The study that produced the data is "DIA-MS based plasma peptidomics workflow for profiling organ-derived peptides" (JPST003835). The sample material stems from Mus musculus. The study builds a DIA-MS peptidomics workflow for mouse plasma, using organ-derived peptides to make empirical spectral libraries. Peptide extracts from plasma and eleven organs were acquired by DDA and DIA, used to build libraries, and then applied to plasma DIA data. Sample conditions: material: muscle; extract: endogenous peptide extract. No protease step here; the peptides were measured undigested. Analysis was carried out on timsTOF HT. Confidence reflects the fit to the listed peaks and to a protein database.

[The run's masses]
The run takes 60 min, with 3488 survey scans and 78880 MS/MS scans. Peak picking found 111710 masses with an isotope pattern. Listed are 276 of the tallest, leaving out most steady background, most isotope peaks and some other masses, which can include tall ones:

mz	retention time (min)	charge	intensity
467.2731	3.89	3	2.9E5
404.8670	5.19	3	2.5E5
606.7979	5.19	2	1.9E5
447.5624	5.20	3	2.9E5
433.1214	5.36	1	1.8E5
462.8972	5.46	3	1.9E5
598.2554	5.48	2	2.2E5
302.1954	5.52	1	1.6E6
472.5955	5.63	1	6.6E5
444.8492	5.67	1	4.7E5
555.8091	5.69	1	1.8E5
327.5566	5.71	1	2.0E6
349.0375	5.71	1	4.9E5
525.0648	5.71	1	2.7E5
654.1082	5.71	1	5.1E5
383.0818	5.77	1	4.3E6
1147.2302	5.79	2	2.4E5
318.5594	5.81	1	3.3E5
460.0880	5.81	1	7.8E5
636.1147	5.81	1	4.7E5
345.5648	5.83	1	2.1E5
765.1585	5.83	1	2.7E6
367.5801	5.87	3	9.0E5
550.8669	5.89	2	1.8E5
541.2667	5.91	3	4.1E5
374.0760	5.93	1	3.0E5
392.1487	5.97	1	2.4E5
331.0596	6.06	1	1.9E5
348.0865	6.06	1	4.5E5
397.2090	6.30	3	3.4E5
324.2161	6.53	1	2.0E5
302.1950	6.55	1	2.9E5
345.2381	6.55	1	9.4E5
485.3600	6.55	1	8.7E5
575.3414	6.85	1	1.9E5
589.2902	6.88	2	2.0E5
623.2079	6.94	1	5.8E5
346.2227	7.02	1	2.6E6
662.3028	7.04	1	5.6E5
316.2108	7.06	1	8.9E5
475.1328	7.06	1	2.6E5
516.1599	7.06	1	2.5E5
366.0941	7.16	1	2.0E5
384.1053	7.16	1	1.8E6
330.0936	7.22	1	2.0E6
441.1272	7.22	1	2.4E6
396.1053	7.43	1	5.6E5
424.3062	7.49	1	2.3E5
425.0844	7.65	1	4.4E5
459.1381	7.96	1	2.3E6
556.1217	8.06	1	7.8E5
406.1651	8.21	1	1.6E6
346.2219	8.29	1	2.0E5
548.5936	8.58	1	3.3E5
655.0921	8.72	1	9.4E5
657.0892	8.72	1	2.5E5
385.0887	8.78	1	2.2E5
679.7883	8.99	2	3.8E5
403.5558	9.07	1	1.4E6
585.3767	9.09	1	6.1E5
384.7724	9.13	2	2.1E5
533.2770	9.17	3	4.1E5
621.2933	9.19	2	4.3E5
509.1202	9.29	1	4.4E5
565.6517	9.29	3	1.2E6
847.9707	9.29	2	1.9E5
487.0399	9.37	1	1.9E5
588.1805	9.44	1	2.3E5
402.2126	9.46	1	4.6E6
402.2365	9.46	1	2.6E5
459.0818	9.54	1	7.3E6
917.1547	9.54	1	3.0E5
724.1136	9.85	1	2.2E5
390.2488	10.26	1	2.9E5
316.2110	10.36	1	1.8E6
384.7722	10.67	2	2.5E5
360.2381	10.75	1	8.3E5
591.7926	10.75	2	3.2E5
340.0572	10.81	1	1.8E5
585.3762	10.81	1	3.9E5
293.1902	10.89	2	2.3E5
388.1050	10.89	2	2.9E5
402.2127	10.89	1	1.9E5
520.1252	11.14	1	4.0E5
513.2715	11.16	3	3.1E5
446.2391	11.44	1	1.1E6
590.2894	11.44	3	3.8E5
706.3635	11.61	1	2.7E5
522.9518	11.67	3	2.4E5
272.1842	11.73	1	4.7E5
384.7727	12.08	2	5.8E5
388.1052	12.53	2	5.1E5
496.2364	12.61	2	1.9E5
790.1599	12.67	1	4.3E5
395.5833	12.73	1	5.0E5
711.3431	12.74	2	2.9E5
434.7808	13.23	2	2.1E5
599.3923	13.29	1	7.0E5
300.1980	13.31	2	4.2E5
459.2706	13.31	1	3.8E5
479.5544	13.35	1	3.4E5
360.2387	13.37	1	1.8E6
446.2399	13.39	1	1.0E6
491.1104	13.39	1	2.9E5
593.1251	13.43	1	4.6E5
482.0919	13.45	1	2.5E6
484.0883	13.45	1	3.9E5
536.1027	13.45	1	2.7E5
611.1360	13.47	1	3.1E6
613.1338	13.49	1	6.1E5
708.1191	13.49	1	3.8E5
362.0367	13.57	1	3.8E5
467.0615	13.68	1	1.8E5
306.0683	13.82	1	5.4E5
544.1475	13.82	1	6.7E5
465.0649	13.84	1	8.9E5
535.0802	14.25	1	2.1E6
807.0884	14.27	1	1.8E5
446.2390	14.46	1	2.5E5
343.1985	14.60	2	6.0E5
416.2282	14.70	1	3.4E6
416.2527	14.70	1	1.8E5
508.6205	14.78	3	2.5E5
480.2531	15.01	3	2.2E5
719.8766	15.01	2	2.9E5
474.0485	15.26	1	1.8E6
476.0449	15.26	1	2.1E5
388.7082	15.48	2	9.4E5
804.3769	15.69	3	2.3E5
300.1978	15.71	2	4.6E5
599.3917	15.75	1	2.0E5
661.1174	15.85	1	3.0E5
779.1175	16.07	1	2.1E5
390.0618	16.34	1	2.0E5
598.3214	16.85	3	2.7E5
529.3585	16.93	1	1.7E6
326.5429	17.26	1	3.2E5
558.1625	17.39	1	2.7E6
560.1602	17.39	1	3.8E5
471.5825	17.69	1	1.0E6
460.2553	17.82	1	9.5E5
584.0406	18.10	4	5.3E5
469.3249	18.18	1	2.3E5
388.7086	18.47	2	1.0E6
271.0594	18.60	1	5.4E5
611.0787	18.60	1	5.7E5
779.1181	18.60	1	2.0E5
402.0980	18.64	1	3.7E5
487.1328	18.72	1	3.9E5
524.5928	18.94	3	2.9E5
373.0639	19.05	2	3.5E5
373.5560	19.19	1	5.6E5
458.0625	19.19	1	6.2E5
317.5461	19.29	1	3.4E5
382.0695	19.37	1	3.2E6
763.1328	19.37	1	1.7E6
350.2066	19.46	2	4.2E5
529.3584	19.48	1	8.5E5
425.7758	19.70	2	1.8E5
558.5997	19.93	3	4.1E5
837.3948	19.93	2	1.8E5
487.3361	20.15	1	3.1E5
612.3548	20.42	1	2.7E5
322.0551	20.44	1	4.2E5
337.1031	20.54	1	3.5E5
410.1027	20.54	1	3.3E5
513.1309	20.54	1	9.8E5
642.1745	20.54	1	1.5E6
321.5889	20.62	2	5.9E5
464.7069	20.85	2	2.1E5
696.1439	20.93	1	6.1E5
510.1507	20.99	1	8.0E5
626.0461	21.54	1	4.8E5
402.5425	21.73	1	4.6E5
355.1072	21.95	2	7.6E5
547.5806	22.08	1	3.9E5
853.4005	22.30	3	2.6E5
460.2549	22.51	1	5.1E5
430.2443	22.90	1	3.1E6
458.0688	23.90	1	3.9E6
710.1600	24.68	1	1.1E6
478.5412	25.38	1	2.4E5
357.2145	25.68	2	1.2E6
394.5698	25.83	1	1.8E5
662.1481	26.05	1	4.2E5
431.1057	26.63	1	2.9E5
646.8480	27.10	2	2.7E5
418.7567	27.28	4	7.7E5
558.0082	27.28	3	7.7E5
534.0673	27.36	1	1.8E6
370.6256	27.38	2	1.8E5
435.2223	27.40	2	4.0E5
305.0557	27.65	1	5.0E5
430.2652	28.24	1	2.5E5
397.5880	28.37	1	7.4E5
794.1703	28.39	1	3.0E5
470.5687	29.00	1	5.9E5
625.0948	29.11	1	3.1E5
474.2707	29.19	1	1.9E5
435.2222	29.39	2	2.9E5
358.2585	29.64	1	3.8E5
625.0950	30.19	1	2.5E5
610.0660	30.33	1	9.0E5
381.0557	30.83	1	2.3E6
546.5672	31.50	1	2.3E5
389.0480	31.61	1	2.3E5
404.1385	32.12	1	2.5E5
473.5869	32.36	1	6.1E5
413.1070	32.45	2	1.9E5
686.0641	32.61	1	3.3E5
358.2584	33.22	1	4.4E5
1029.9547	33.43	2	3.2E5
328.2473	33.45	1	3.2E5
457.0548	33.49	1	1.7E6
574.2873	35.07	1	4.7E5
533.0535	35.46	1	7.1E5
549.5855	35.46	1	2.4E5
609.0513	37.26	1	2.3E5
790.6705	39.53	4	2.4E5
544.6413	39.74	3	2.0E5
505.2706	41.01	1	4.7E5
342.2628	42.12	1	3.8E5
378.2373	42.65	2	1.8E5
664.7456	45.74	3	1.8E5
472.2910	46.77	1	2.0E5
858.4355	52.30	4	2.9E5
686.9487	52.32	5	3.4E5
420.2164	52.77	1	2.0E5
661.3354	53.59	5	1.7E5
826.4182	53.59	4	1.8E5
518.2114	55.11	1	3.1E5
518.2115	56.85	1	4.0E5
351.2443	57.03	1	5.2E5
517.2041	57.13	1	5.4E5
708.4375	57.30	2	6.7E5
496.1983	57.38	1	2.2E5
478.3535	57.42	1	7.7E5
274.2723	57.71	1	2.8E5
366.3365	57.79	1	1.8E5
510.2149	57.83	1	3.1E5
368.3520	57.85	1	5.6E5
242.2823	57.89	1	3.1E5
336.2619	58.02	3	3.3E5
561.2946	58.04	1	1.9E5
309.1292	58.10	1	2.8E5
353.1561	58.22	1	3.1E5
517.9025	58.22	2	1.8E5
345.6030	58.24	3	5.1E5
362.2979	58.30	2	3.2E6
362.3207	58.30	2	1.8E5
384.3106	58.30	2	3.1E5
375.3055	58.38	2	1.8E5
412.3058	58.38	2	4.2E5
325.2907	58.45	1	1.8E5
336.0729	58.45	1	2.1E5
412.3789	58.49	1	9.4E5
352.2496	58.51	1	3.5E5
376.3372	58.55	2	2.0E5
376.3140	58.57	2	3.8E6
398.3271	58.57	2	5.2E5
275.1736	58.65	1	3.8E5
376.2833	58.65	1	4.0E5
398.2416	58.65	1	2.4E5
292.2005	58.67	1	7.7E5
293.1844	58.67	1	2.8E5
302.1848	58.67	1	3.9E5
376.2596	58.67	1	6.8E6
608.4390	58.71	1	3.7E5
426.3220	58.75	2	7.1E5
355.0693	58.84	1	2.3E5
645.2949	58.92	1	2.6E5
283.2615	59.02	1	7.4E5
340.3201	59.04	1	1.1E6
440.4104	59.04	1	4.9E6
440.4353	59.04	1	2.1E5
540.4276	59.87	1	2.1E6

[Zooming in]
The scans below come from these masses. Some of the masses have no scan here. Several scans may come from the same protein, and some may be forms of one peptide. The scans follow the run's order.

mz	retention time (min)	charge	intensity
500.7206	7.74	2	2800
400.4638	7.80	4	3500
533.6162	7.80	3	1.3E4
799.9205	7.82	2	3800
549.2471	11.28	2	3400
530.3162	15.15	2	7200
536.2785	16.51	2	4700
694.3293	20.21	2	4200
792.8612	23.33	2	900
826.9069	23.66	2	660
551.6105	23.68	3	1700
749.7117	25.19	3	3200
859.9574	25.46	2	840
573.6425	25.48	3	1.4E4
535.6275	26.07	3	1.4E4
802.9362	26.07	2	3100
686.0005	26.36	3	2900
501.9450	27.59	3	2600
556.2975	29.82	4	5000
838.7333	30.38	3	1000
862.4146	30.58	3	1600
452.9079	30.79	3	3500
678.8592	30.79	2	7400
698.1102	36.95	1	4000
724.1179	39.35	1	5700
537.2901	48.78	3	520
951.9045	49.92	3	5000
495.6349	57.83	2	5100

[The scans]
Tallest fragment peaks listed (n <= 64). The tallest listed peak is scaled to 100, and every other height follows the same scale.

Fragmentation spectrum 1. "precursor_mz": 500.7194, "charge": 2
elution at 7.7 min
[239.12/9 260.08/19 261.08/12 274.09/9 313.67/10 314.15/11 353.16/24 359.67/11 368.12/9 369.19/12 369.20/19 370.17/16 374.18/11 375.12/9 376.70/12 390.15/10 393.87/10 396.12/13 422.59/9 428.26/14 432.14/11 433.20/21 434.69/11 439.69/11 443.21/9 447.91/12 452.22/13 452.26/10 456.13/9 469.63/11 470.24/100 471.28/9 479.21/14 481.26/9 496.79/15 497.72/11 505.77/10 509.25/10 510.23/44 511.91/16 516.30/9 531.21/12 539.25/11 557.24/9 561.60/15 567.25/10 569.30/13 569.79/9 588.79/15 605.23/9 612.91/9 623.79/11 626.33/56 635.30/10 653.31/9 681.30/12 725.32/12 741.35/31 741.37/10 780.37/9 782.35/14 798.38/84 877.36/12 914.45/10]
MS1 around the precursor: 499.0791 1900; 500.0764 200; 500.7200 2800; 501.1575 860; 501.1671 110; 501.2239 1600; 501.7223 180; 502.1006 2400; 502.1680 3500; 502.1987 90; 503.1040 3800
Fragment annotation: 260.08 is b3, 313.67 is y6++, 353.16 is THN internal, 369.19 is y3, 375.12 is b4, 432.14 is b5, 434.69 is y9-NH3++, 443.21 is y9++, 452.22 is y4-H2O, 470.24 is y4, 531.21 is b6, 569.30 is y5, 626.33 is y6, 741.35 is y7, 780.37 is y8-H2O, 798.38 is y8
Call: DSGDGVTHNV - 99%

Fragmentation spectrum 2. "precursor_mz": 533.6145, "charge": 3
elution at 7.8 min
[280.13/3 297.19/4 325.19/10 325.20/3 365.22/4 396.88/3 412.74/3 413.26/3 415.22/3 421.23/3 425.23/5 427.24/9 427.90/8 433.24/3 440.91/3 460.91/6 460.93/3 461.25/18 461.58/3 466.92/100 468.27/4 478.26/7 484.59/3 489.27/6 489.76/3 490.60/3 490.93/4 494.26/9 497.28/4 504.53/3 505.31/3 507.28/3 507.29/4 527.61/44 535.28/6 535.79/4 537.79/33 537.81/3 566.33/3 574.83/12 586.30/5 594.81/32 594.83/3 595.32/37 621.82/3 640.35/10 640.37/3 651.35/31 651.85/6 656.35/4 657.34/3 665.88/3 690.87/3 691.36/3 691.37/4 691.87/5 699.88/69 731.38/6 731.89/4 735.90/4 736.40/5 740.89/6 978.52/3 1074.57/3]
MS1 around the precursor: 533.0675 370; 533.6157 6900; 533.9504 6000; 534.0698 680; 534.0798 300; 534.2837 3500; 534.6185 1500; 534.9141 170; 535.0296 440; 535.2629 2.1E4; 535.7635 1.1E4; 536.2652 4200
Fragment annotation: 280.13 is b3-H2O, 297.19 is PKA internal, 325.19 is PLN internal, 466.92 is y12+++, 490.60 is y13+++, 490.93 is y13+++ M+1, 527.61 is parent-H2O+++, 537.79 is y9++, 586.30 is y10-NH3++, 594.81 is y10++, 595.32 is y10++ M+1, 651.35 is y11++, 690.87 is y12-H2O++, 691.36 is y12-NH3++, 691.37 is y12-H2O++ M+1, 691.87 is y12-H2O++ M+2, 699.88 is y12++, 731.38 is b13-H2O++, 1074.57 is y9
Call: EAPLNPKANREKMT - 90%

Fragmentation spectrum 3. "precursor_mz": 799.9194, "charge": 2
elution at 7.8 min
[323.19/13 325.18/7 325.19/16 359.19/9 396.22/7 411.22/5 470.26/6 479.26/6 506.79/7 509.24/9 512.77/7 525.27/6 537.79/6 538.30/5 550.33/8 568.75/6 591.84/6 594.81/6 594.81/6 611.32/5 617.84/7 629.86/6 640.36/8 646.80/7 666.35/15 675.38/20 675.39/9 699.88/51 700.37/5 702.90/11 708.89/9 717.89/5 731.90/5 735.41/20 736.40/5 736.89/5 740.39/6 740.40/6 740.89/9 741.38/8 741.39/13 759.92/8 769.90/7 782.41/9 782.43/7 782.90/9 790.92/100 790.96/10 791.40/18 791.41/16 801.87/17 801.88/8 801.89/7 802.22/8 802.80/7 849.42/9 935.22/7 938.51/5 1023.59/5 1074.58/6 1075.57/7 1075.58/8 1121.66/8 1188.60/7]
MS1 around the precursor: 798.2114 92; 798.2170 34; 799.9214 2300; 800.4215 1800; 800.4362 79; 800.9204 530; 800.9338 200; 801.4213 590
Same neutral mass as scan 2, at another charge and at about the same time. Shared peaks include scan 2's y9, y9++, y10++ and y12++.
Fragment annotation: 325.19 is PLN internal, 411.22 is b4, 525.27 is b5, 537.79 is y9++, 550.33 is PLNPK internal, 594.81 is y10++, 666.35 is b12-NH3++, 699.88 is y12++, 735.41 is y13++, 740.39 is b13++, 740.89 is b13++ M+1, 741.39 is b13++ M+2, 790.92 is parent-H2O++, 791.41 is parent-NH3++, 849.42 is y7, 1074.58 is y9, 1075.58 is y9 M+1, 1188.60 is y10
Call: EAPLNPKANREKMT - 90%

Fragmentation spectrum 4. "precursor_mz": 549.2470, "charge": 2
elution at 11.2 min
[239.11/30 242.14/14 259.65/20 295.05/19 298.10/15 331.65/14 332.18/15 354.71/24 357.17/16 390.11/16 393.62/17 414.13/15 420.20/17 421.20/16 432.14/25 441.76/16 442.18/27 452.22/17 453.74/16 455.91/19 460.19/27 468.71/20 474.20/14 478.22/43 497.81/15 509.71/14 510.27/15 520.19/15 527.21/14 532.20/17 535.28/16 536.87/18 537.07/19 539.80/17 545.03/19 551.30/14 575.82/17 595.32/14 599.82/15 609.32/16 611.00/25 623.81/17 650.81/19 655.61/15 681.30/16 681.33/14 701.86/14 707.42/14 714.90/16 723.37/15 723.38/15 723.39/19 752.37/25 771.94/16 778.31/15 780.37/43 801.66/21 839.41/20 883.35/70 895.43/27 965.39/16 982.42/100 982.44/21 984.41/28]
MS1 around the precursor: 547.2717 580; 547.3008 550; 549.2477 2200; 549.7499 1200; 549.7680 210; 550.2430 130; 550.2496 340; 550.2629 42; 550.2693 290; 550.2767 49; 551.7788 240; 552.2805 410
Relative to scan 1, this peptide measures about 97.06 Da heavier. Recurring here: scan 1's b5. Shifted by that mass: scan 1's y6 to 723.38 (y7 here), y8 to 895.43 (y9 here).
Fragment annotation: 414.13 is b5-H2O, 432.14 is b5, 442.18 is b9++, 452.22 is VTHN internal, 723.38 is y7, 883.35 is b9, 895.43 is y9, 965.39 is b10-NH3, 982.42 is b10
Call: DSGDGVTHNVP - 99%

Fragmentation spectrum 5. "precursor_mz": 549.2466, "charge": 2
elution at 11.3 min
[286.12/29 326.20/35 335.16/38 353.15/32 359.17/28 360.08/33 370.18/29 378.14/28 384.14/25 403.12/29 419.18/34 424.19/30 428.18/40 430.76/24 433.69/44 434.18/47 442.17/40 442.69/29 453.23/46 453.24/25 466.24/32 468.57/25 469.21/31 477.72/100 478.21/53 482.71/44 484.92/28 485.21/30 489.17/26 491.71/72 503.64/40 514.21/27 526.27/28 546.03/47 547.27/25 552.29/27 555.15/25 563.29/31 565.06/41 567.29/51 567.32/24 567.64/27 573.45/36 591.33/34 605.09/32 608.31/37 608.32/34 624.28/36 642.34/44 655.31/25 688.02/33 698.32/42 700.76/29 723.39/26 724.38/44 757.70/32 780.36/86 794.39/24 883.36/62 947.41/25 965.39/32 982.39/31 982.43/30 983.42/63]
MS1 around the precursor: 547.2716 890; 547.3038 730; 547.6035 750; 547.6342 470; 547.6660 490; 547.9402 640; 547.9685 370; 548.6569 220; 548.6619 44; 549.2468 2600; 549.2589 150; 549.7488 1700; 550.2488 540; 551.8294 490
The same precursor as scan 4 and at about the same time. Shared peaks include that scan's b9, b9++, b10 and y7.
Fragment annotation: 442.17 is b9++, 466.24 is y4, 482.71 is b10-H2O++, 491.71 is b10++, 567.29 is y5, 723.39 is y7, 883.36 is b9, 965.39 is b10-NH3, 982.43 is b10
Call: DSGDGVTHNVP - 99%

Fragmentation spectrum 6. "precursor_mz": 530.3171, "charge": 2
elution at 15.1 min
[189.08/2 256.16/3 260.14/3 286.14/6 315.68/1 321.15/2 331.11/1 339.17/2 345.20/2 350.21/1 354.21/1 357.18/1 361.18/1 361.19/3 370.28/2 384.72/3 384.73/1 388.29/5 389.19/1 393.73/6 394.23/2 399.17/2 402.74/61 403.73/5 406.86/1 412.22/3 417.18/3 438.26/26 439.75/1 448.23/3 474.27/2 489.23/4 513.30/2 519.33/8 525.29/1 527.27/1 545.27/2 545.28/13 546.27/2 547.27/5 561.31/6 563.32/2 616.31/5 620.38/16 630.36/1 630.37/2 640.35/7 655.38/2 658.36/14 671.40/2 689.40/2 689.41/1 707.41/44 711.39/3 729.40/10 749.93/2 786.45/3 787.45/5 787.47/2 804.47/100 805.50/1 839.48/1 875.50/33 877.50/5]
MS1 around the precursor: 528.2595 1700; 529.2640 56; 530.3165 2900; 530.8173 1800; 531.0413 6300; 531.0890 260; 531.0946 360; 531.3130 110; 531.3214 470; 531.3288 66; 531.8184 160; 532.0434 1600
Fragment annotation: 256.16 is b3, 260.14 is MK internal, 286.14 is PST internal, 345.20 is y6-H2O++, 354.21 is y6++, 357.18 is APST internal, 361.19 is TMK internal, 370.28 is y3-H2O, 388.29 is y3, 393.73 is y7-H2O++, 394.23 is y7-NH3++, 402.74 is y7++, 417.18 is PSTM internal, 438.26 is y8++, 448.23 is STMK internal, 474.27 is TMKI internal, 519.33 is y4, 545.28 is PSTMK internal, 620.38 is y5, 658.36 is PSTMKI internal, 689.40 is y6-H2O, 707.41 is y6, 786.45 is y7-H2O, 804.47 is y7, 875.50 is y8
Call: ALAPSTMKIK - 99%

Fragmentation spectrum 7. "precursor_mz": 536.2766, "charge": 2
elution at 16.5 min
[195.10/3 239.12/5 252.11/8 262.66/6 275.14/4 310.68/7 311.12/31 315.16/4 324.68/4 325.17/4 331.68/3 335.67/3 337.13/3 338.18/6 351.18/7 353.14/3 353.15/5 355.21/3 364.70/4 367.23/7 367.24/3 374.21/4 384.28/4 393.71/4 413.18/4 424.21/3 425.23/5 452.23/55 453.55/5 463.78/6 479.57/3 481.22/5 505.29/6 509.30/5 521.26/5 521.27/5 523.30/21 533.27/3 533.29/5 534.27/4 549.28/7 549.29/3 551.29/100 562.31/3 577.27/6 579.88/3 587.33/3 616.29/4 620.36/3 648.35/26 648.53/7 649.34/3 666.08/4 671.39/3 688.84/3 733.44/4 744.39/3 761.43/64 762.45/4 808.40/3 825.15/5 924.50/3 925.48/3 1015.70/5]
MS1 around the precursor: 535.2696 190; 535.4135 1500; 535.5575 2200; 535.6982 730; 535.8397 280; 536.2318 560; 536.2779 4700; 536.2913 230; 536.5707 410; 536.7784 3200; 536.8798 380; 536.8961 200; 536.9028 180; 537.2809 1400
Fragment annotation: 239.12 is TH internal, 311.12 is y2, 324.68 is b6++, 338.18 is b3, 351.18 is HNV internal, 353.15 is THN internal, 374.21 is PIY internal, 424.21 is y3, 452.23 is b4, 521.26 is y4, 523.30 is a5, 533.29 is b5-H2O, 534.27 is b5-NH3, 551.29 is b5, 648.35 is b6, 733.44 is a7, 744.39 is b7-NH3, 761.43 is b7, 924.50 is b8
Call: VTHNVPIYE - 99%

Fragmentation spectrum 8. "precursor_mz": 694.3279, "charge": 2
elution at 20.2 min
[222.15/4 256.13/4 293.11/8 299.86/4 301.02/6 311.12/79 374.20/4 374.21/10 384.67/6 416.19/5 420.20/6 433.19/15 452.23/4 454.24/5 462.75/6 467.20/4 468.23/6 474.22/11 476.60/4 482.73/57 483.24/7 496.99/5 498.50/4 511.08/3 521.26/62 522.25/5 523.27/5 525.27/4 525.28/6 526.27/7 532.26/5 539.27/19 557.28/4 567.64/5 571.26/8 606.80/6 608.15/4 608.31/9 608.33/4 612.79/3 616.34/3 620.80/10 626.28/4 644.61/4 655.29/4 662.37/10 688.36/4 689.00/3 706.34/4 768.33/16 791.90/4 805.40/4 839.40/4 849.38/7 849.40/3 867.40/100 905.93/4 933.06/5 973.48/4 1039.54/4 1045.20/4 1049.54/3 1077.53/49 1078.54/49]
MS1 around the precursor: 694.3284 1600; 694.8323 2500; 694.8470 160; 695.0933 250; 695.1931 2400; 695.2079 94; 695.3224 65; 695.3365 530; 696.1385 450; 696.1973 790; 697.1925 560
Relative to scan 7, this peptide measures about 316.10 Da heavier. Shared peaks include that scan's y2 and y4. Moved by the same mass, divided by the ion's charge: scan 7's b4 to 768.33 (b8 here), b5 to 867.40 (b9 here), b6++ to 482.73 (b10++ here), b7 to 1077.53 (b11 here).
Fragment annotation: 293.11 is y2-H2O, 311.12 is y2, 374.21 is PIY internal, 384.67 is b8++, 452.23 is VTHN internal, 474.22 is b10-NH3++, 482.73 is b10++, 521.26 is y4, 539.27 is b11++, 620.80 is b12++, 768.33 is b8, 839.40 is a9, 849.38 is b9-H2O, 867.40 is b9, 1049.54 is a11, 1077.53 is b11, 1078.54 is b11 M+1
Call: SGDGVTHNVPIYE - 90%

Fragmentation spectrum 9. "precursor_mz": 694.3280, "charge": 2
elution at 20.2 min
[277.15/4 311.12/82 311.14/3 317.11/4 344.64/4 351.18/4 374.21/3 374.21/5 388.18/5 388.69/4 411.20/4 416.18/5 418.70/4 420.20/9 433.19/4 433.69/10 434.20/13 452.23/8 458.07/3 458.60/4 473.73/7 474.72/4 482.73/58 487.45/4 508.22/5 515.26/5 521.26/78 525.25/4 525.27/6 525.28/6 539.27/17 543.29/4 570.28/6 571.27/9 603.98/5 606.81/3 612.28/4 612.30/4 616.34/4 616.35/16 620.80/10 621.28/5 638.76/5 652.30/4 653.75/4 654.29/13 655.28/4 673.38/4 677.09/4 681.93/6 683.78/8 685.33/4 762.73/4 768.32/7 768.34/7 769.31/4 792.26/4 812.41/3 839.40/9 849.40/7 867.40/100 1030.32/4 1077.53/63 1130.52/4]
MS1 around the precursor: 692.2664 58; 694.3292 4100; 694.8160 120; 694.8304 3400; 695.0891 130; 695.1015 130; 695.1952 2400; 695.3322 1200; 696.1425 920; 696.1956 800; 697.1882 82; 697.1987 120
Same precursor as scan 8 and at about the same time. Shared peaks include scan 8's b8, b9, b10++, b11, b11++, b12++, y2 and y4.
Fragment annotation: 311.12 is y2, 317.11 is b4, 351.18 is HNV internal, 374.21 is PIY internal, 388.18 is a5, 416.18 is b5, 434.20 is b9++, 452.23 is VTHN internal, 473.73 is b10-H2O++, 482.73 is b10++, 521.26 is y4, 539.27 is b11++, 612.28 is b12-NH3++, 620.80 is b12++, 654.29 is b7, 685.33 is parent-H2O++, 768.32 is b8, 839.40 is a9, 849.40 is b9-H2O, 867.40 is b9, 1077.53 is b11
Call: SGDGVTHNVPIYE - 99%

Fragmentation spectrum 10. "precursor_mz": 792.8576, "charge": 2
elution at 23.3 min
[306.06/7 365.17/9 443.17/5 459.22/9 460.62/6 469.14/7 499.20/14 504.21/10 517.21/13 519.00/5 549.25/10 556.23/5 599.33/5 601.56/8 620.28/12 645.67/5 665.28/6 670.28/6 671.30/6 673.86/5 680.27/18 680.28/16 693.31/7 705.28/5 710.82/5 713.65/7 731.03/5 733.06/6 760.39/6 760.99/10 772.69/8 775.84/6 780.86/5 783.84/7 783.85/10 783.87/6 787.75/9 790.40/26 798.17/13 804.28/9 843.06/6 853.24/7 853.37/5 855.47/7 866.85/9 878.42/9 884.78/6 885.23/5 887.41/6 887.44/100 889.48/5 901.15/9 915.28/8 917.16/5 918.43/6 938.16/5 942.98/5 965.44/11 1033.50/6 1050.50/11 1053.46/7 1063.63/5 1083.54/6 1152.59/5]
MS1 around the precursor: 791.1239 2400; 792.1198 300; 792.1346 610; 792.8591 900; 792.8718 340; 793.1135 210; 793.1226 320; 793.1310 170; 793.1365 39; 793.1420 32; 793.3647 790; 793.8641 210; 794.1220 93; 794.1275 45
Fragment annotation: 517.21 is b6-H2O, 549.25 is y4, 620.28 is y5, 680.27 is b7-H2O, 710.82 is b14-H2O++, 783.85 is parent-H2O++, 790.40 is y7, 887.44 is y8, 965.44 is b10, 1050.50 is y9
Call: SGGTTMYPGIADRMQ - 90%

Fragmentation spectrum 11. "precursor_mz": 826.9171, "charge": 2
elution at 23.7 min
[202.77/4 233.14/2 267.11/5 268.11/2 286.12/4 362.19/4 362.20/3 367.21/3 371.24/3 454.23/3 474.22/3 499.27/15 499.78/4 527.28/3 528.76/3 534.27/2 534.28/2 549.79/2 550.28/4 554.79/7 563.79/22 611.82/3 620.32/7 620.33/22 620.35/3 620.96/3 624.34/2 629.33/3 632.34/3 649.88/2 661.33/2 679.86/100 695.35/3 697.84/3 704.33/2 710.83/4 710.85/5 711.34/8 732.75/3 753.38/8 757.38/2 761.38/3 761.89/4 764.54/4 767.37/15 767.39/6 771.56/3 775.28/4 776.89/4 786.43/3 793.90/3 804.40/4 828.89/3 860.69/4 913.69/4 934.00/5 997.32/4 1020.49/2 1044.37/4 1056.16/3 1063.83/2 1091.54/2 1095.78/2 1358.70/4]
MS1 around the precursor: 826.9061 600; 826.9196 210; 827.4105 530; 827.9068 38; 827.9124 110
Fragment annotation: 233.14 is y2, 267.11 is a2, 362.19 is y3, 454.23 is PGIAD internal, 679.86 is y12++, 710.83 is b12++, 761.38 is y13++, 761.89 is y13++ M+1, 767.37 is b13++, 1091.54 is y9, 1358.70 is y12
Call: MYPGIADRMQKEIT - 90%

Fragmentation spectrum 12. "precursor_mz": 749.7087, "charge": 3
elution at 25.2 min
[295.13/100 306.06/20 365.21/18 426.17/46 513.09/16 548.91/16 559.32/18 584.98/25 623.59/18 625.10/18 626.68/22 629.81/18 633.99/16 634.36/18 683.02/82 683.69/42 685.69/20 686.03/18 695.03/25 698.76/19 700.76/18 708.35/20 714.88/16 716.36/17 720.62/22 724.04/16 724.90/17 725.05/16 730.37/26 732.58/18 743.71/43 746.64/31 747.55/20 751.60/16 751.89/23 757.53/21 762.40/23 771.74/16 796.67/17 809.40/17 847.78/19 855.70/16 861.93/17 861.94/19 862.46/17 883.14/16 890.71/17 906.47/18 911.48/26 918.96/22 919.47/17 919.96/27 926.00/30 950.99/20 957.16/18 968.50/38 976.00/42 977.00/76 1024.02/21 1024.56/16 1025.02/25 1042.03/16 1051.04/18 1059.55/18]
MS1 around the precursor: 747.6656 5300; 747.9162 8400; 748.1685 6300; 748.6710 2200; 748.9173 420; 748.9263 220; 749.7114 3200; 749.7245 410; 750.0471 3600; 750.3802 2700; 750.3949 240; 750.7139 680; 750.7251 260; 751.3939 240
Compared with scan 3, this peptide measures about 648.28 Da heavier. Moved by the same mass, divided by the ion's charge: scan 3's y9++ to 861.94 (y14++ here), y10++ to 918.96 (y15++ here), y12++ to 1024.02 (y17++ here), y13++ to 1059.55 (y18++ here).
Fragment annotation: 295.13 is y2, 426.17 is y3, 743.71 is parent-H2O+++, 861.94 is y14++, 911.48 is b16++, 918.96 is y15++, 968.50 is b17-NH3++, 977.00 is b17++, 1024.02 is y17++, 1042.03 is b18-NH3++, 1051.04 is y18-NH3++, 1059.55 is y18++
Call: EAPLNPKANREKMTQIMFE - 90%

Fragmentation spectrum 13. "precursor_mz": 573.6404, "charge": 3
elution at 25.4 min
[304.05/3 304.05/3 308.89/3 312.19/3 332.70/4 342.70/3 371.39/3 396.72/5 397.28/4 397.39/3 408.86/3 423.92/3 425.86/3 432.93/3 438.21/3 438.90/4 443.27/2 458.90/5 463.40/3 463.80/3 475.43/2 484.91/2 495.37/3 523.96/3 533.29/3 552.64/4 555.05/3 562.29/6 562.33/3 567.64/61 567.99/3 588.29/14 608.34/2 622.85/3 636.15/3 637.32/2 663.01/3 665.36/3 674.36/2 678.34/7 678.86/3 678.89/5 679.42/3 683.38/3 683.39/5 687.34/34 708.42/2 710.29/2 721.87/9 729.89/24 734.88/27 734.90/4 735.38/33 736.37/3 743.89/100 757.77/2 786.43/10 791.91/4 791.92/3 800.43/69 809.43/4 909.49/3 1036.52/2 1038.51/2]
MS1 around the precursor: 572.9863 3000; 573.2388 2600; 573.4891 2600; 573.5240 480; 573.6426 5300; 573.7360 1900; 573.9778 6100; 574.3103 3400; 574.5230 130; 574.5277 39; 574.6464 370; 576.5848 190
Fragment annotation: 312.19 is PTL internal, 396.72 is y7-H2O++, 567.64 is parent-H2O+++, 588.29 is b10++, 678.34 is b12-H2O++, 683.39 is b6, 687.34 is b12++, 729.89 is y13-NH3++, 734.88 is b13-H2O++, 735.38 is b13-NH3++, 743.89 is b13++, 791.91 is b14-NH3++, 800.43 is b14++, 909.49 is b8, 1036.52 is y9, 1038.51 is b9
Call: NELRVAPEEHPTLLT - 99%

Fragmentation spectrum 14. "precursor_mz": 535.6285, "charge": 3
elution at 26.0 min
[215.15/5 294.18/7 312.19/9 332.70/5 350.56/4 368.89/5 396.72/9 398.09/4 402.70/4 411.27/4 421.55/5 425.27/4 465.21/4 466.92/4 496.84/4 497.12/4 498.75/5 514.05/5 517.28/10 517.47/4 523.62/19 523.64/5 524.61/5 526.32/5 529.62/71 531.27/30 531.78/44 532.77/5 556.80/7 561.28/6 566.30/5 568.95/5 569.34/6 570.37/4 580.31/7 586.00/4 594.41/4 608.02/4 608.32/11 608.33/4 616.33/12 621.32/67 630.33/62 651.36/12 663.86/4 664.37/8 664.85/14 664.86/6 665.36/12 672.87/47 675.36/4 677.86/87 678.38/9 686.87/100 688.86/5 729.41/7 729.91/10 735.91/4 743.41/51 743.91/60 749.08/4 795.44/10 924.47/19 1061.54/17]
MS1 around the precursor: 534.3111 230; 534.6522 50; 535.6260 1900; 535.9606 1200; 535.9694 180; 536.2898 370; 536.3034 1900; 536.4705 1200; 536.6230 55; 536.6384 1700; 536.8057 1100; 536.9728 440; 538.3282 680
Against scan 13, this peptide measures about 114.04 Da lighter. Moved by the same mass, divided by the ion's charge: scan 13's b6 to 569.34 (b5 here), b8 to 795.44 (b7 here), b9 to 924.47 (b8 here), b10++ to 531.27 (b9++ here), b12++ to 630.33 (b11++ here).
Fragment annotation: 312.19 is PTL internal, 396.72 is y7-H2O++, 425.27 is PTLL internal, 465.21 is EHPT internal, 526.32 is y5-H2O, 529.62 is parent-H2O+++, 531.27 is b9++, 569.34 is b5, 621.32 is b11-H2O++, 630.33 is b11++, 672.87 is y12-H2O++, 677.86 is b12-H2O++, 686.87 is b12++, 729.41 is y13-H2O++, 729.91 is y13-NH3++, 743.41 is b13++, 743.91 is b13++ M+1, 795.44 is b7, 924.47 is b8, 1061.54 is b9
Call: ELRVAPEEHPTLLT - 99%

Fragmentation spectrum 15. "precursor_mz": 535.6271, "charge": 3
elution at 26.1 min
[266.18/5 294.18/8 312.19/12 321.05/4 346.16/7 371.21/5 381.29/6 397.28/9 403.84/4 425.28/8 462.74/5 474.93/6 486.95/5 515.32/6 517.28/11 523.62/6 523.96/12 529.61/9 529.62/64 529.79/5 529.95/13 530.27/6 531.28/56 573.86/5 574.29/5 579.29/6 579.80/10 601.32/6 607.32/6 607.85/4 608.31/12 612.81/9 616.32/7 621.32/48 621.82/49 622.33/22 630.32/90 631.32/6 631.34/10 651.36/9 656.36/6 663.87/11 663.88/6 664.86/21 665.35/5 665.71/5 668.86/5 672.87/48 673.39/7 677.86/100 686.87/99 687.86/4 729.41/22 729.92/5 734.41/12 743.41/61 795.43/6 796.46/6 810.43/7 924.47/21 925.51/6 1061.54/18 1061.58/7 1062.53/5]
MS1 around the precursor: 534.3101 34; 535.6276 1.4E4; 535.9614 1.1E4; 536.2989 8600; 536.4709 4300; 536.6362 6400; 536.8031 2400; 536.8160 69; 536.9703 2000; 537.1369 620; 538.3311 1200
Same precursor as scan 14 and at about the same time. Recurring here: that scan's b7, b8, b9, b9++, b11++, b12++ and b13++.
Fragment annotation: 312.19 is PTL internal, 425.28 is PTLL internal, 462.74 is b8++, 529.62 is parent-H2O+++, 529.95 is parent-NH3+++, 531.28 is b9++, 579.80 is b10++, 621.32 is b11-H2O++, 621.82 is b11-H2O++ M+1, 630.32 is b11++, 672.87 is y12-H2O++, 677.86 is b12-H2O++, 686.87 is b12++, 729.41 is y13-H2O++, 734.41 is b13-H2O++, 743.41 is b13++, 795.43 is b7, 810.43 is y7, 924.47 is b8, 1061.54 is b9
Call: ELRVAPEEHPTLLT - 99%

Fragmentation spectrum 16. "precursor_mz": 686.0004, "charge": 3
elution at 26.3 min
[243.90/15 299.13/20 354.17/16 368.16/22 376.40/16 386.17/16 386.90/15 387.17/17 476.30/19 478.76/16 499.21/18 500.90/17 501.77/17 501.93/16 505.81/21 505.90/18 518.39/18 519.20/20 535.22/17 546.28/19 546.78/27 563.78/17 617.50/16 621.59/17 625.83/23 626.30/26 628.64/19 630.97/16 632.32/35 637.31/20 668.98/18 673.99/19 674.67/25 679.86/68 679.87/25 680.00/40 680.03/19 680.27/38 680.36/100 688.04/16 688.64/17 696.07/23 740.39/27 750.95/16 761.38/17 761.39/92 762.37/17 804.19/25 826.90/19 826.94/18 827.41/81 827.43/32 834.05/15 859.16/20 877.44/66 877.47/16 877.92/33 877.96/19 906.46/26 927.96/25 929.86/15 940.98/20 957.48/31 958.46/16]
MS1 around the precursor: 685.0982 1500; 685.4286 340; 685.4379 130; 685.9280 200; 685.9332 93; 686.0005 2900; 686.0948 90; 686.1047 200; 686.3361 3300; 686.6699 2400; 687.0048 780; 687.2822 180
Fragment annotation: 386.17 is b5-H2O, 535.22 is b6, 546.28 is y9++, 679.86 is y12++, 680.00 is parent-H2O+++, 680.27 is b7-H2O, 761.39 is y13++, 826.90 is y14++, 877.44 is y15++, 927.96 is y16++
Call: SGGTTMYPGIADRMQKEIT - 90%

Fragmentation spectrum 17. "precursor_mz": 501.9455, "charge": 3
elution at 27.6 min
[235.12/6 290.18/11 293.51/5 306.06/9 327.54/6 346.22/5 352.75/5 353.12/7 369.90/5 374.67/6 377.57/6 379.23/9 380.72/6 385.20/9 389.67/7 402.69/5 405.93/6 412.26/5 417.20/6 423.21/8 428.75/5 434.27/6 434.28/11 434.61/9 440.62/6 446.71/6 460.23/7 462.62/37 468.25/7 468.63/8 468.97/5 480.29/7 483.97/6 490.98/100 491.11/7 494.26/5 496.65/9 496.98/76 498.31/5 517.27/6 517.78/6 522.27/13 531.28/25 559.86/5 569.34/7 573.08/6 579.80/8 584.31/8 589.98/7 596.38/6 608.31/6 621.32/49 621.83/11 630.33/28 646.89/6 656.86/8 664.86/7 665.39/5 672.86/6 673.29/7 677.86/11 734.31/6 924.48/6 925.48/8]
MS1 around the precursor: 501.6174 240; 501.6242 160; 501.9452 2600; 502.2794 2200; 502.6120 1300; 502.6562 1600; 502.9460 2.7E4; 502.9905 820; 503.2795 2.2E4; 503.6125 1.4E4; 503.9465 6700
Relative to scan 15, the neutral mass is about 101.04 Da lighter. Shared peaks include scan 15's b8, b9++, b10++ and b11++.
Fragment annotation: 468.25 is y8++, 480.29 is b4-H2O, 498.31 is b4, 522.27 is b9-H2O++, 531.28 is b9++, 569.34 is b5, 579.80 is b10++, 621.32 is b11-H2O++, 630.33 is b11++, 677.86 is b12-H2O++, 924.48 is b8
Call: ELRVAPEEHPTLL - 99%

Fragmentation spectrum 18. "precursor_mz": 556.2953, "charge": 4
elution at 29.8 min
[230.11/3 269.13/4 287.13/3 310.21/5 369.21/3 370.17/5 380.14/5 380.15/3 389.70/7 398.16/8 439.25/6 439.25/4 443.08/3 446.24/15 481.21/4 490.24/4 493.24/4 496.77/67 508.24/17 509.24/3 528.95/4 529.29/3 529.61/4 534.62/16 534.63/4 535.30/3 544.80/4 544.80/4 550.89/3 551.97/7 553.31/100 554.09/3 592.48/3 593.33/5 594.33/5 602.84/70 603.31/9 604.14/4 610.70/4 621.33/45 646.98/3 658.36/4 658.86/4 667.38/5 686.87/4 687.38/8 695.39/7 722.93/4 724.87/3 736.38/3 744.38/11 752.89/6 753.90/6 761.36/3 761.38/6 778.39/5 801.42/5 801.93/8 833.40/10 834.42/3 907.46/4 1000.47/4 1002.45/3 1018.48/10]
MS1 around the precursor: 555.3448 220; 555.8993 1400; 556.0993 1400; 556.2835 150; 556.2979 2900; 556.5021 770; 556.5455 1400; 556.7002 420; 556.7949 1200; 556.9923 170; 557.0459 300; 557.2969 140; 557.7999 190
Fragment annotation: 369.21 is y9+++, 380.14 is SYE internal, 389.70 is y6++, 398.16 is PDGQ internal, 446.24 is y7++, 496.77 is y8++, 508.24 is b4, 534.62 is y14+++, 544.80 is y9-NH3++, 553.31 is y9++, 593.33 is a5, 594.33 is y10-NH3++, 602.84 is y10++, 603.31 is b5-H2O, 621.33 is b5, 658.36 is y11-NH3++, 658.86 is y11-NH3++ M+1, 686.87 is y12-NH3++, 695.39 is y12++, 744.38 is y13-NH3++, 752.89 is y13++, 761.36 is y6-NH3, 778.39 is y6, 801.42 is y14++, 801.93 is y14++ M+1, 833.40 is b7, 1000.47 is b9-H2O, 1018.48 is b9
Call: KSYELPDGQVITIGNERFR - 99%

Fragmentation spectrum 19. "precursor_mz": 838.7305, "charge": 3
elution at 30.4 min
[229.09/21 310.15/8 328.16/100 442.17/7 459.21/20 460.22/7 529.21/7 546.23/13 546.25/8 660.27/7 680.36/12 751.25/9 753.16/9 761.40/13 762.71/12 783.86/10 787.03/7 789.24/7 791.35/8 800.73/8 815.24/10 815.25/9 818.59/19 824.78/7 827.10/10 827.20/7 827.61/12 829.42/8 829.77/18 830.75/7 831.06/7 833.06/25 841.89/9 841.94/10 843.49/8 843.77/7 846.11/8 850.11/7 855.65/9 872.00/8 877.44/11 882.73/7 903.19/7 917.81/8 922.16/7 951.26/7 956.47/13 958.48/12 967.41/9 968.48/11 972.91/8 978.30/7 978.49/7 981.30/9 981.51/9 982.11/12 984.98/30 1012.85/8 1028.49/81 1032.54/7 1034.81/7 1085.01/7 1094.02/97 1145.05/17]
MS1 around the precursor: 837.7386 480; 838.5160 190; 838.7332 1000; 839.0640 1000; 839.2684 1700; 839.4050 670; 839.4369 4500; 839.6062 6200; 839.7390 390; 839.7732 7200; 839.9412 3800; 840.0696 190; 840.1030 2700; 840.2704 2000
Fragment annotation: 229.09 is b2, 310.15 is b3-H2O, 328.16 is b3, 442.17 is b4-NH3, 459.21 is b4, 529.21 is b5-NH3, 546.23 is b5, 660.27 is b7, 761.40 is y13++, 762.71 is y21+++, 833.06 is parent-NH3+++, 877.44 is y15++, 956.47 is y17++, 984.98 is y18++, 1028.49 is y19++, 1085.01 is y20-H2O++, 1094.02 is y20++
Call: NNVMSGGTTMYPGIADRMQKEIT - 90%

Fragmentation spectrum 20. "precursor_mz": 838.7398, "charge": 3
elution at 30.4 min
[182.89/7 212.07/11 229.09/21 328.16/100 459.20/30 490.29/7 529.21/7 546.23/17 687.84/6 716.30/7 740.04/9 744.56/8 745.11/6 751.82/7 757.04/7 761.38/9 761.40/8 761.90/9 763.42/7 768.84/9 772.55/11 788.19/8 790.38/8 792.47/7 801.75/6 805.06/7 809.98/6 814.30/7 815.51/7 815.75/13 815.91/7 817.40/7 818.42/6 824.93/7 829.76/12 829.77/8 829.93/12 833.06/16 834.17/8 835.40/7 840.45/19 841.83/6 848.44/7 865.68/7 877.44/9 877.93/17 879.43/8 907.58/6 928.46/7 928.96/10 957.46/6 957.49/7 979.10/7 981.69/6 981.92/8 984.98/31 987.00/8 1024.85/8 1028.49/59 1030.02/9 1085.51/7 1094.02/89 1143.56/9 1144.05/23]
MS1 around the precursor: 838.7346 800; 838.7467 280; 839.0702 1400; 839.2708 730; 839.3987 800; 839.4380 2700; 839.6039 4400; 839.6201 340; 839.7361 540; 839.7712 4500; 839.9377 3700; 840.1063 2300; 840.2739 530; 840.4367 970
Same precursor as scan 19 and at about the same time. The peaks in common include scan 19's b3, b4, b5, y13++, y15++, y18++, y19++ and y20++.
Fragment annotation: 212.07 is b2-NH3, 229.09 is b2, 328.16 is b3, 459.20 is b4, 490.29 is y4, 529.21 is b5-NH3, 546.23 is b5, 761.38 is y13++, 833.06 is parent-NH3+++, 877.44 is y15++, 877.93 is y15++ M+1, 984.98 is y18++, 1028.49 is y19++, 1085.51 is y20-NH3++, 1094.02 is y20++, 1143.56 is y21++
Call: NNVMSGGTTMYPGIADRMQKEIT - 90%

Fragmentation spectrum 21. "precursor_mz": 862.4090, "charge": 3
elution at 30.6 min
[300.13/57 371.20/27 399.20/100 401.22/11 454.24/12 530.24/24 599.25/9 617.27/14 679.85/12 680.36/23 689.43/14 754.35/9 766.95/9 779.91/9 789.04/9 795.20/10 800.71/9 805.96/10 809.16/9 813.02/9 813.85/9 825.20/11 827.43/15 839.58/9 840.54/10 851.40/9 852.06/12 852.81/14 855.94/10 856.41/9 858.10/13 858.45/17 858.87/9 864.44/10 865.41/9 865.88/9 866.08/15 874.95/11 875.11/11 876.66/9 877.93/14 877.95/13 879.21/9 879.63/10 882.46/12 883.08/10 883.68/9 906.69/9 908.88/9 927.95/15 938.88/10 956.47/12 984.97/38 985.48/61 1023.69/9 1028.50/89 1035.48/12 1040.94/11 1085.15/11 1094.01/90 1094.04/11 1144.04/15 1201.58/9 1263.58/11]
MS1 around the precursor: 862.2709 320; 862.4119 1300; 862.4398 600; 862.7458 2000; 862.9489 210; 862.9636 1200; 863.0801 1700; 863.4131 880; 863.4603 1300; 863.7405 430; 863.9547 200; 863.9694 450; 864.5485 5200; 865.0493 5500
Relative to scan 20, the neutral mass is about 71.01 Da heavier. Shared peaks include that scan's y18++, y19++ and y20++.
Fragment annotation: 300.13 is b3, 371.20 is a4, 399.20 is b4, 530.24 is b5, 599.25 is b6-H2O, 617.27 is b6, 679.85 is y12++, 800.71 is y22+++, 856.41 is parent-H2O+++, 927.95 is y16++, 956.47 is y17++, 984.97 is y18++, 985.48 is y18++ M+1, 1028.50 is y19++, 1094.01 is y20++
Call: ANNVMSGGTTMYPGIADRMQKEIT - 90%

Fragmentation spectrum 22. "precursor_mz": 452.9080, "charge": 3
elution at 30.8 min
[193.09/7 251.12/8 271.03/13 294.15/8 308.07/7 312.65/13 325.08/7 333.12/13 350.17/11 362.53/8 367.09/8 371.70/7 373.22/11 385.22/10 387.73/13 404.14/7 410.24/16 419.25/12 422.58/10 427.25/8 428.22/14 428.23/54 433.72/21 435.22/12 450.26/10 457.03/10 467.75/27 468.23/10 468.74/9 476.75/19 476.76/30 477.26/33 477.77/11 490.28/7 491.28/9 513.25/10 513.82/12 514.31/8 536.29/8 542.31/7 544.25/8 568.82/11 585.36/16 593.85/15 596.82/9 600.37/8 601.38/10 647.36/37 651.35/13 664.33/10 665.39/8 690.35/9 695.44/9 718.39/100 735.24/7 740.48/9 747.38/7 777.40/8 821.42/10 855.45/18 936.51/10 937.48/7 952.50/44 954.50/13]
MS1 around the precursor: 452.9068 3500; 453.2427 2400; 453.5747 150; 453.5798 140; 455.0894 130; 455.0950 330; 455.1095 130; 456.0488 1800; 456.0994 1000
Fragment annotation: 385.22 is y3-H2O, 428.23 is y7++, 467.75 is y8-H2O++, 468.23 is y8-NH3++, 468.74 is b9-H2O++, 476.75 is y8++, 568.82 is y10++, 647.36 is y5, 718.39 is y6, 855.45 is y7, 952.50 is y8, 954.50 is b9
Call: GYALPHAIMRLD - 99%

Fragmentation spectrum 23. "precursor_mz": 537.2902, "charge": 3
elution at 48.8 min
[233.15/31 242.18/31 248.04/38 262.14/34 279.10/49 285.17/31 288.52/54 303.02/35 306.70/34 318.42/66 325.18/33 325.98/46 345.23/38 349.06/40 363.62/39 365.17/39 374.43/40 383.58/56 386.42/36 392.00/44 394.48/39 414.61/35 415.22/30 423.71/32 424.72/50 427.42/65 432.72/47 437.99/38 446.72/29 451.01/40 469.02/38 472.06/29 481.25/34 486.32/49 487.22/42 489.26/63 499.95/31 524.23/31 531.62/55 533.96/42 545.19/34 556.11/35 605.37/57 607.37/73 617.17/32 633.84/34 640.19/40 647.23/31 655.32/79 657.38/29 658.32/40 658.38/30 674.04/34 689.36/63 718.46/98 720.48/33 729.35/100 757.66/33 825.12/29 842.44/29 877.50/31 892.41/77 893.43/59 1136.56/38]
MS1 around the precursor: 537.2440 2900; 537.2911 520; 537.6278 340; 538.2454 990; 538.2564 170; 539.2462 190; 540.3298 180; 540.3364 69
Fragment annotation: 233.15 is y2, 285.17 is b3, 365.17 is b7++, 446.72 is b8++, 531.62 is parent-NH3+++, 605.37 is y5, 689.36 is b12++, 718.46 is y6, 729.35 is b7, 892.41 is b8, 1136.56 is b10
Call: AGRDLTDYLMKILT - 90%

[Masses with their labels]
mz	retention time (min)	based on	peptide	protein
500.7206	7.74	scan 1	DSGDGVTHNV	Acta1 (or a close relative)
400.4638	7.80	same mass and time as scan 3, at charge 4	EAPLNPKANREKMT	Acta1 (or a close relative)
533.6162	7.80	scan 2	EAPLNPKANREKMT	Acta1 (or a close relative)
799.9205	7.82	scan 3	EAPLNPKANREKMT	Acta1 (or a close relative)
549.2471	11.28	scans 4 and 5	DSGDGVTHNVP	Acta1 (or a close relative)
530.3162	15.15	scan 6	ALAPSTMKIK	Acta1 (or a close relative)
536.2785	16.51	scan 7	VTHNVPIYE	Acta1 (or a close relative)
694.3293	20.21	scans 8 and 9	SGDGVTHNVPIYE	Acta1 (or a close relative)
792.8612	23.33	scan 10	SGGTTMYPGIADRMQ	Acta1 (or a close relative)
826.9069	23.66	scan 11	MYPGIADRMQKEIT	Acta1 (or a close relative)
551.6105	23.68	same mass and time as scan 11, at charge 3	MYPGIADRMQKEIT	Acta1 (or a close relative)
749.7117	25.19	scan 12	EAPLNPKANREKMTQIMFE	Acta1 (or a close relative)
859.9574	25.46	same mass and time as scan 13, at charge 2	NELRVAPEEHPTLLT	Acta1 (or a close relative)
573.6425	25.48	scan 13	NELRVAPEEHPTLLT	Acta1 (or a close relative)
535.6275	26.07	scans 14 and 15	ELRVAPEEHPTLLT	Acta1 (or a close relative)
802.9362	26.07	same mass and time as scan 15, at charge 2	ELRVAPEEHPTLLT	Acta1 (or a close relative)
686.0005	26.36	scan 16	SGGTTMYPGIADRMQKEIT	Acta1 (or a close relative)
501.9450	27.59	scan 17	ELRVAPEEHPTLL	Acta1 (or a close relative)
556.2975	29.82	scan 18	KSYELPDGQVITIGNERFR	Acta1 (or a close relative)
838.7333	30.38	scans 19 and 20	NNVMSGGTTMYPGIADRMQKEIT	Acta1
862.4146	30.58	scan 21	ANNVMSGGTTMYPGIADRMQKEIT	Acta1
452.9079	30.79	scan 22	GYALPHAIMRLD	Acta1 (or a close relative)
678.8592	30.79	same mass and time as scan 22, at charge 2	GYALPHAIMRLD	Acta1 (or a close relative)
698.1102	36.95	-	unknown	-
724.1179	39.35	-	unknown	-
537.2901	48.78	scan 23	AGRDLTDYLMKILT	Acta1 (or a close relative)
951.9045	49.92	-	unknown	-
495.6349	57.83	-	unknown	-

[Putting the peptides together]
- Scans 1, 2, 3, 4, 5, 6, 7, 8, 9, 10, 11, 12, 13, 14, 15, 16, 17, 18, 19, 20, 21, 22 and 23: 18 peptides of Actin, alpha skeletal muscle (Acta1, P68134). These scans cover residues 94-127, 156-181, 183-196, 240-258 and 297-330 of its 377 residues. 16 of the peptides could also come from a close relative.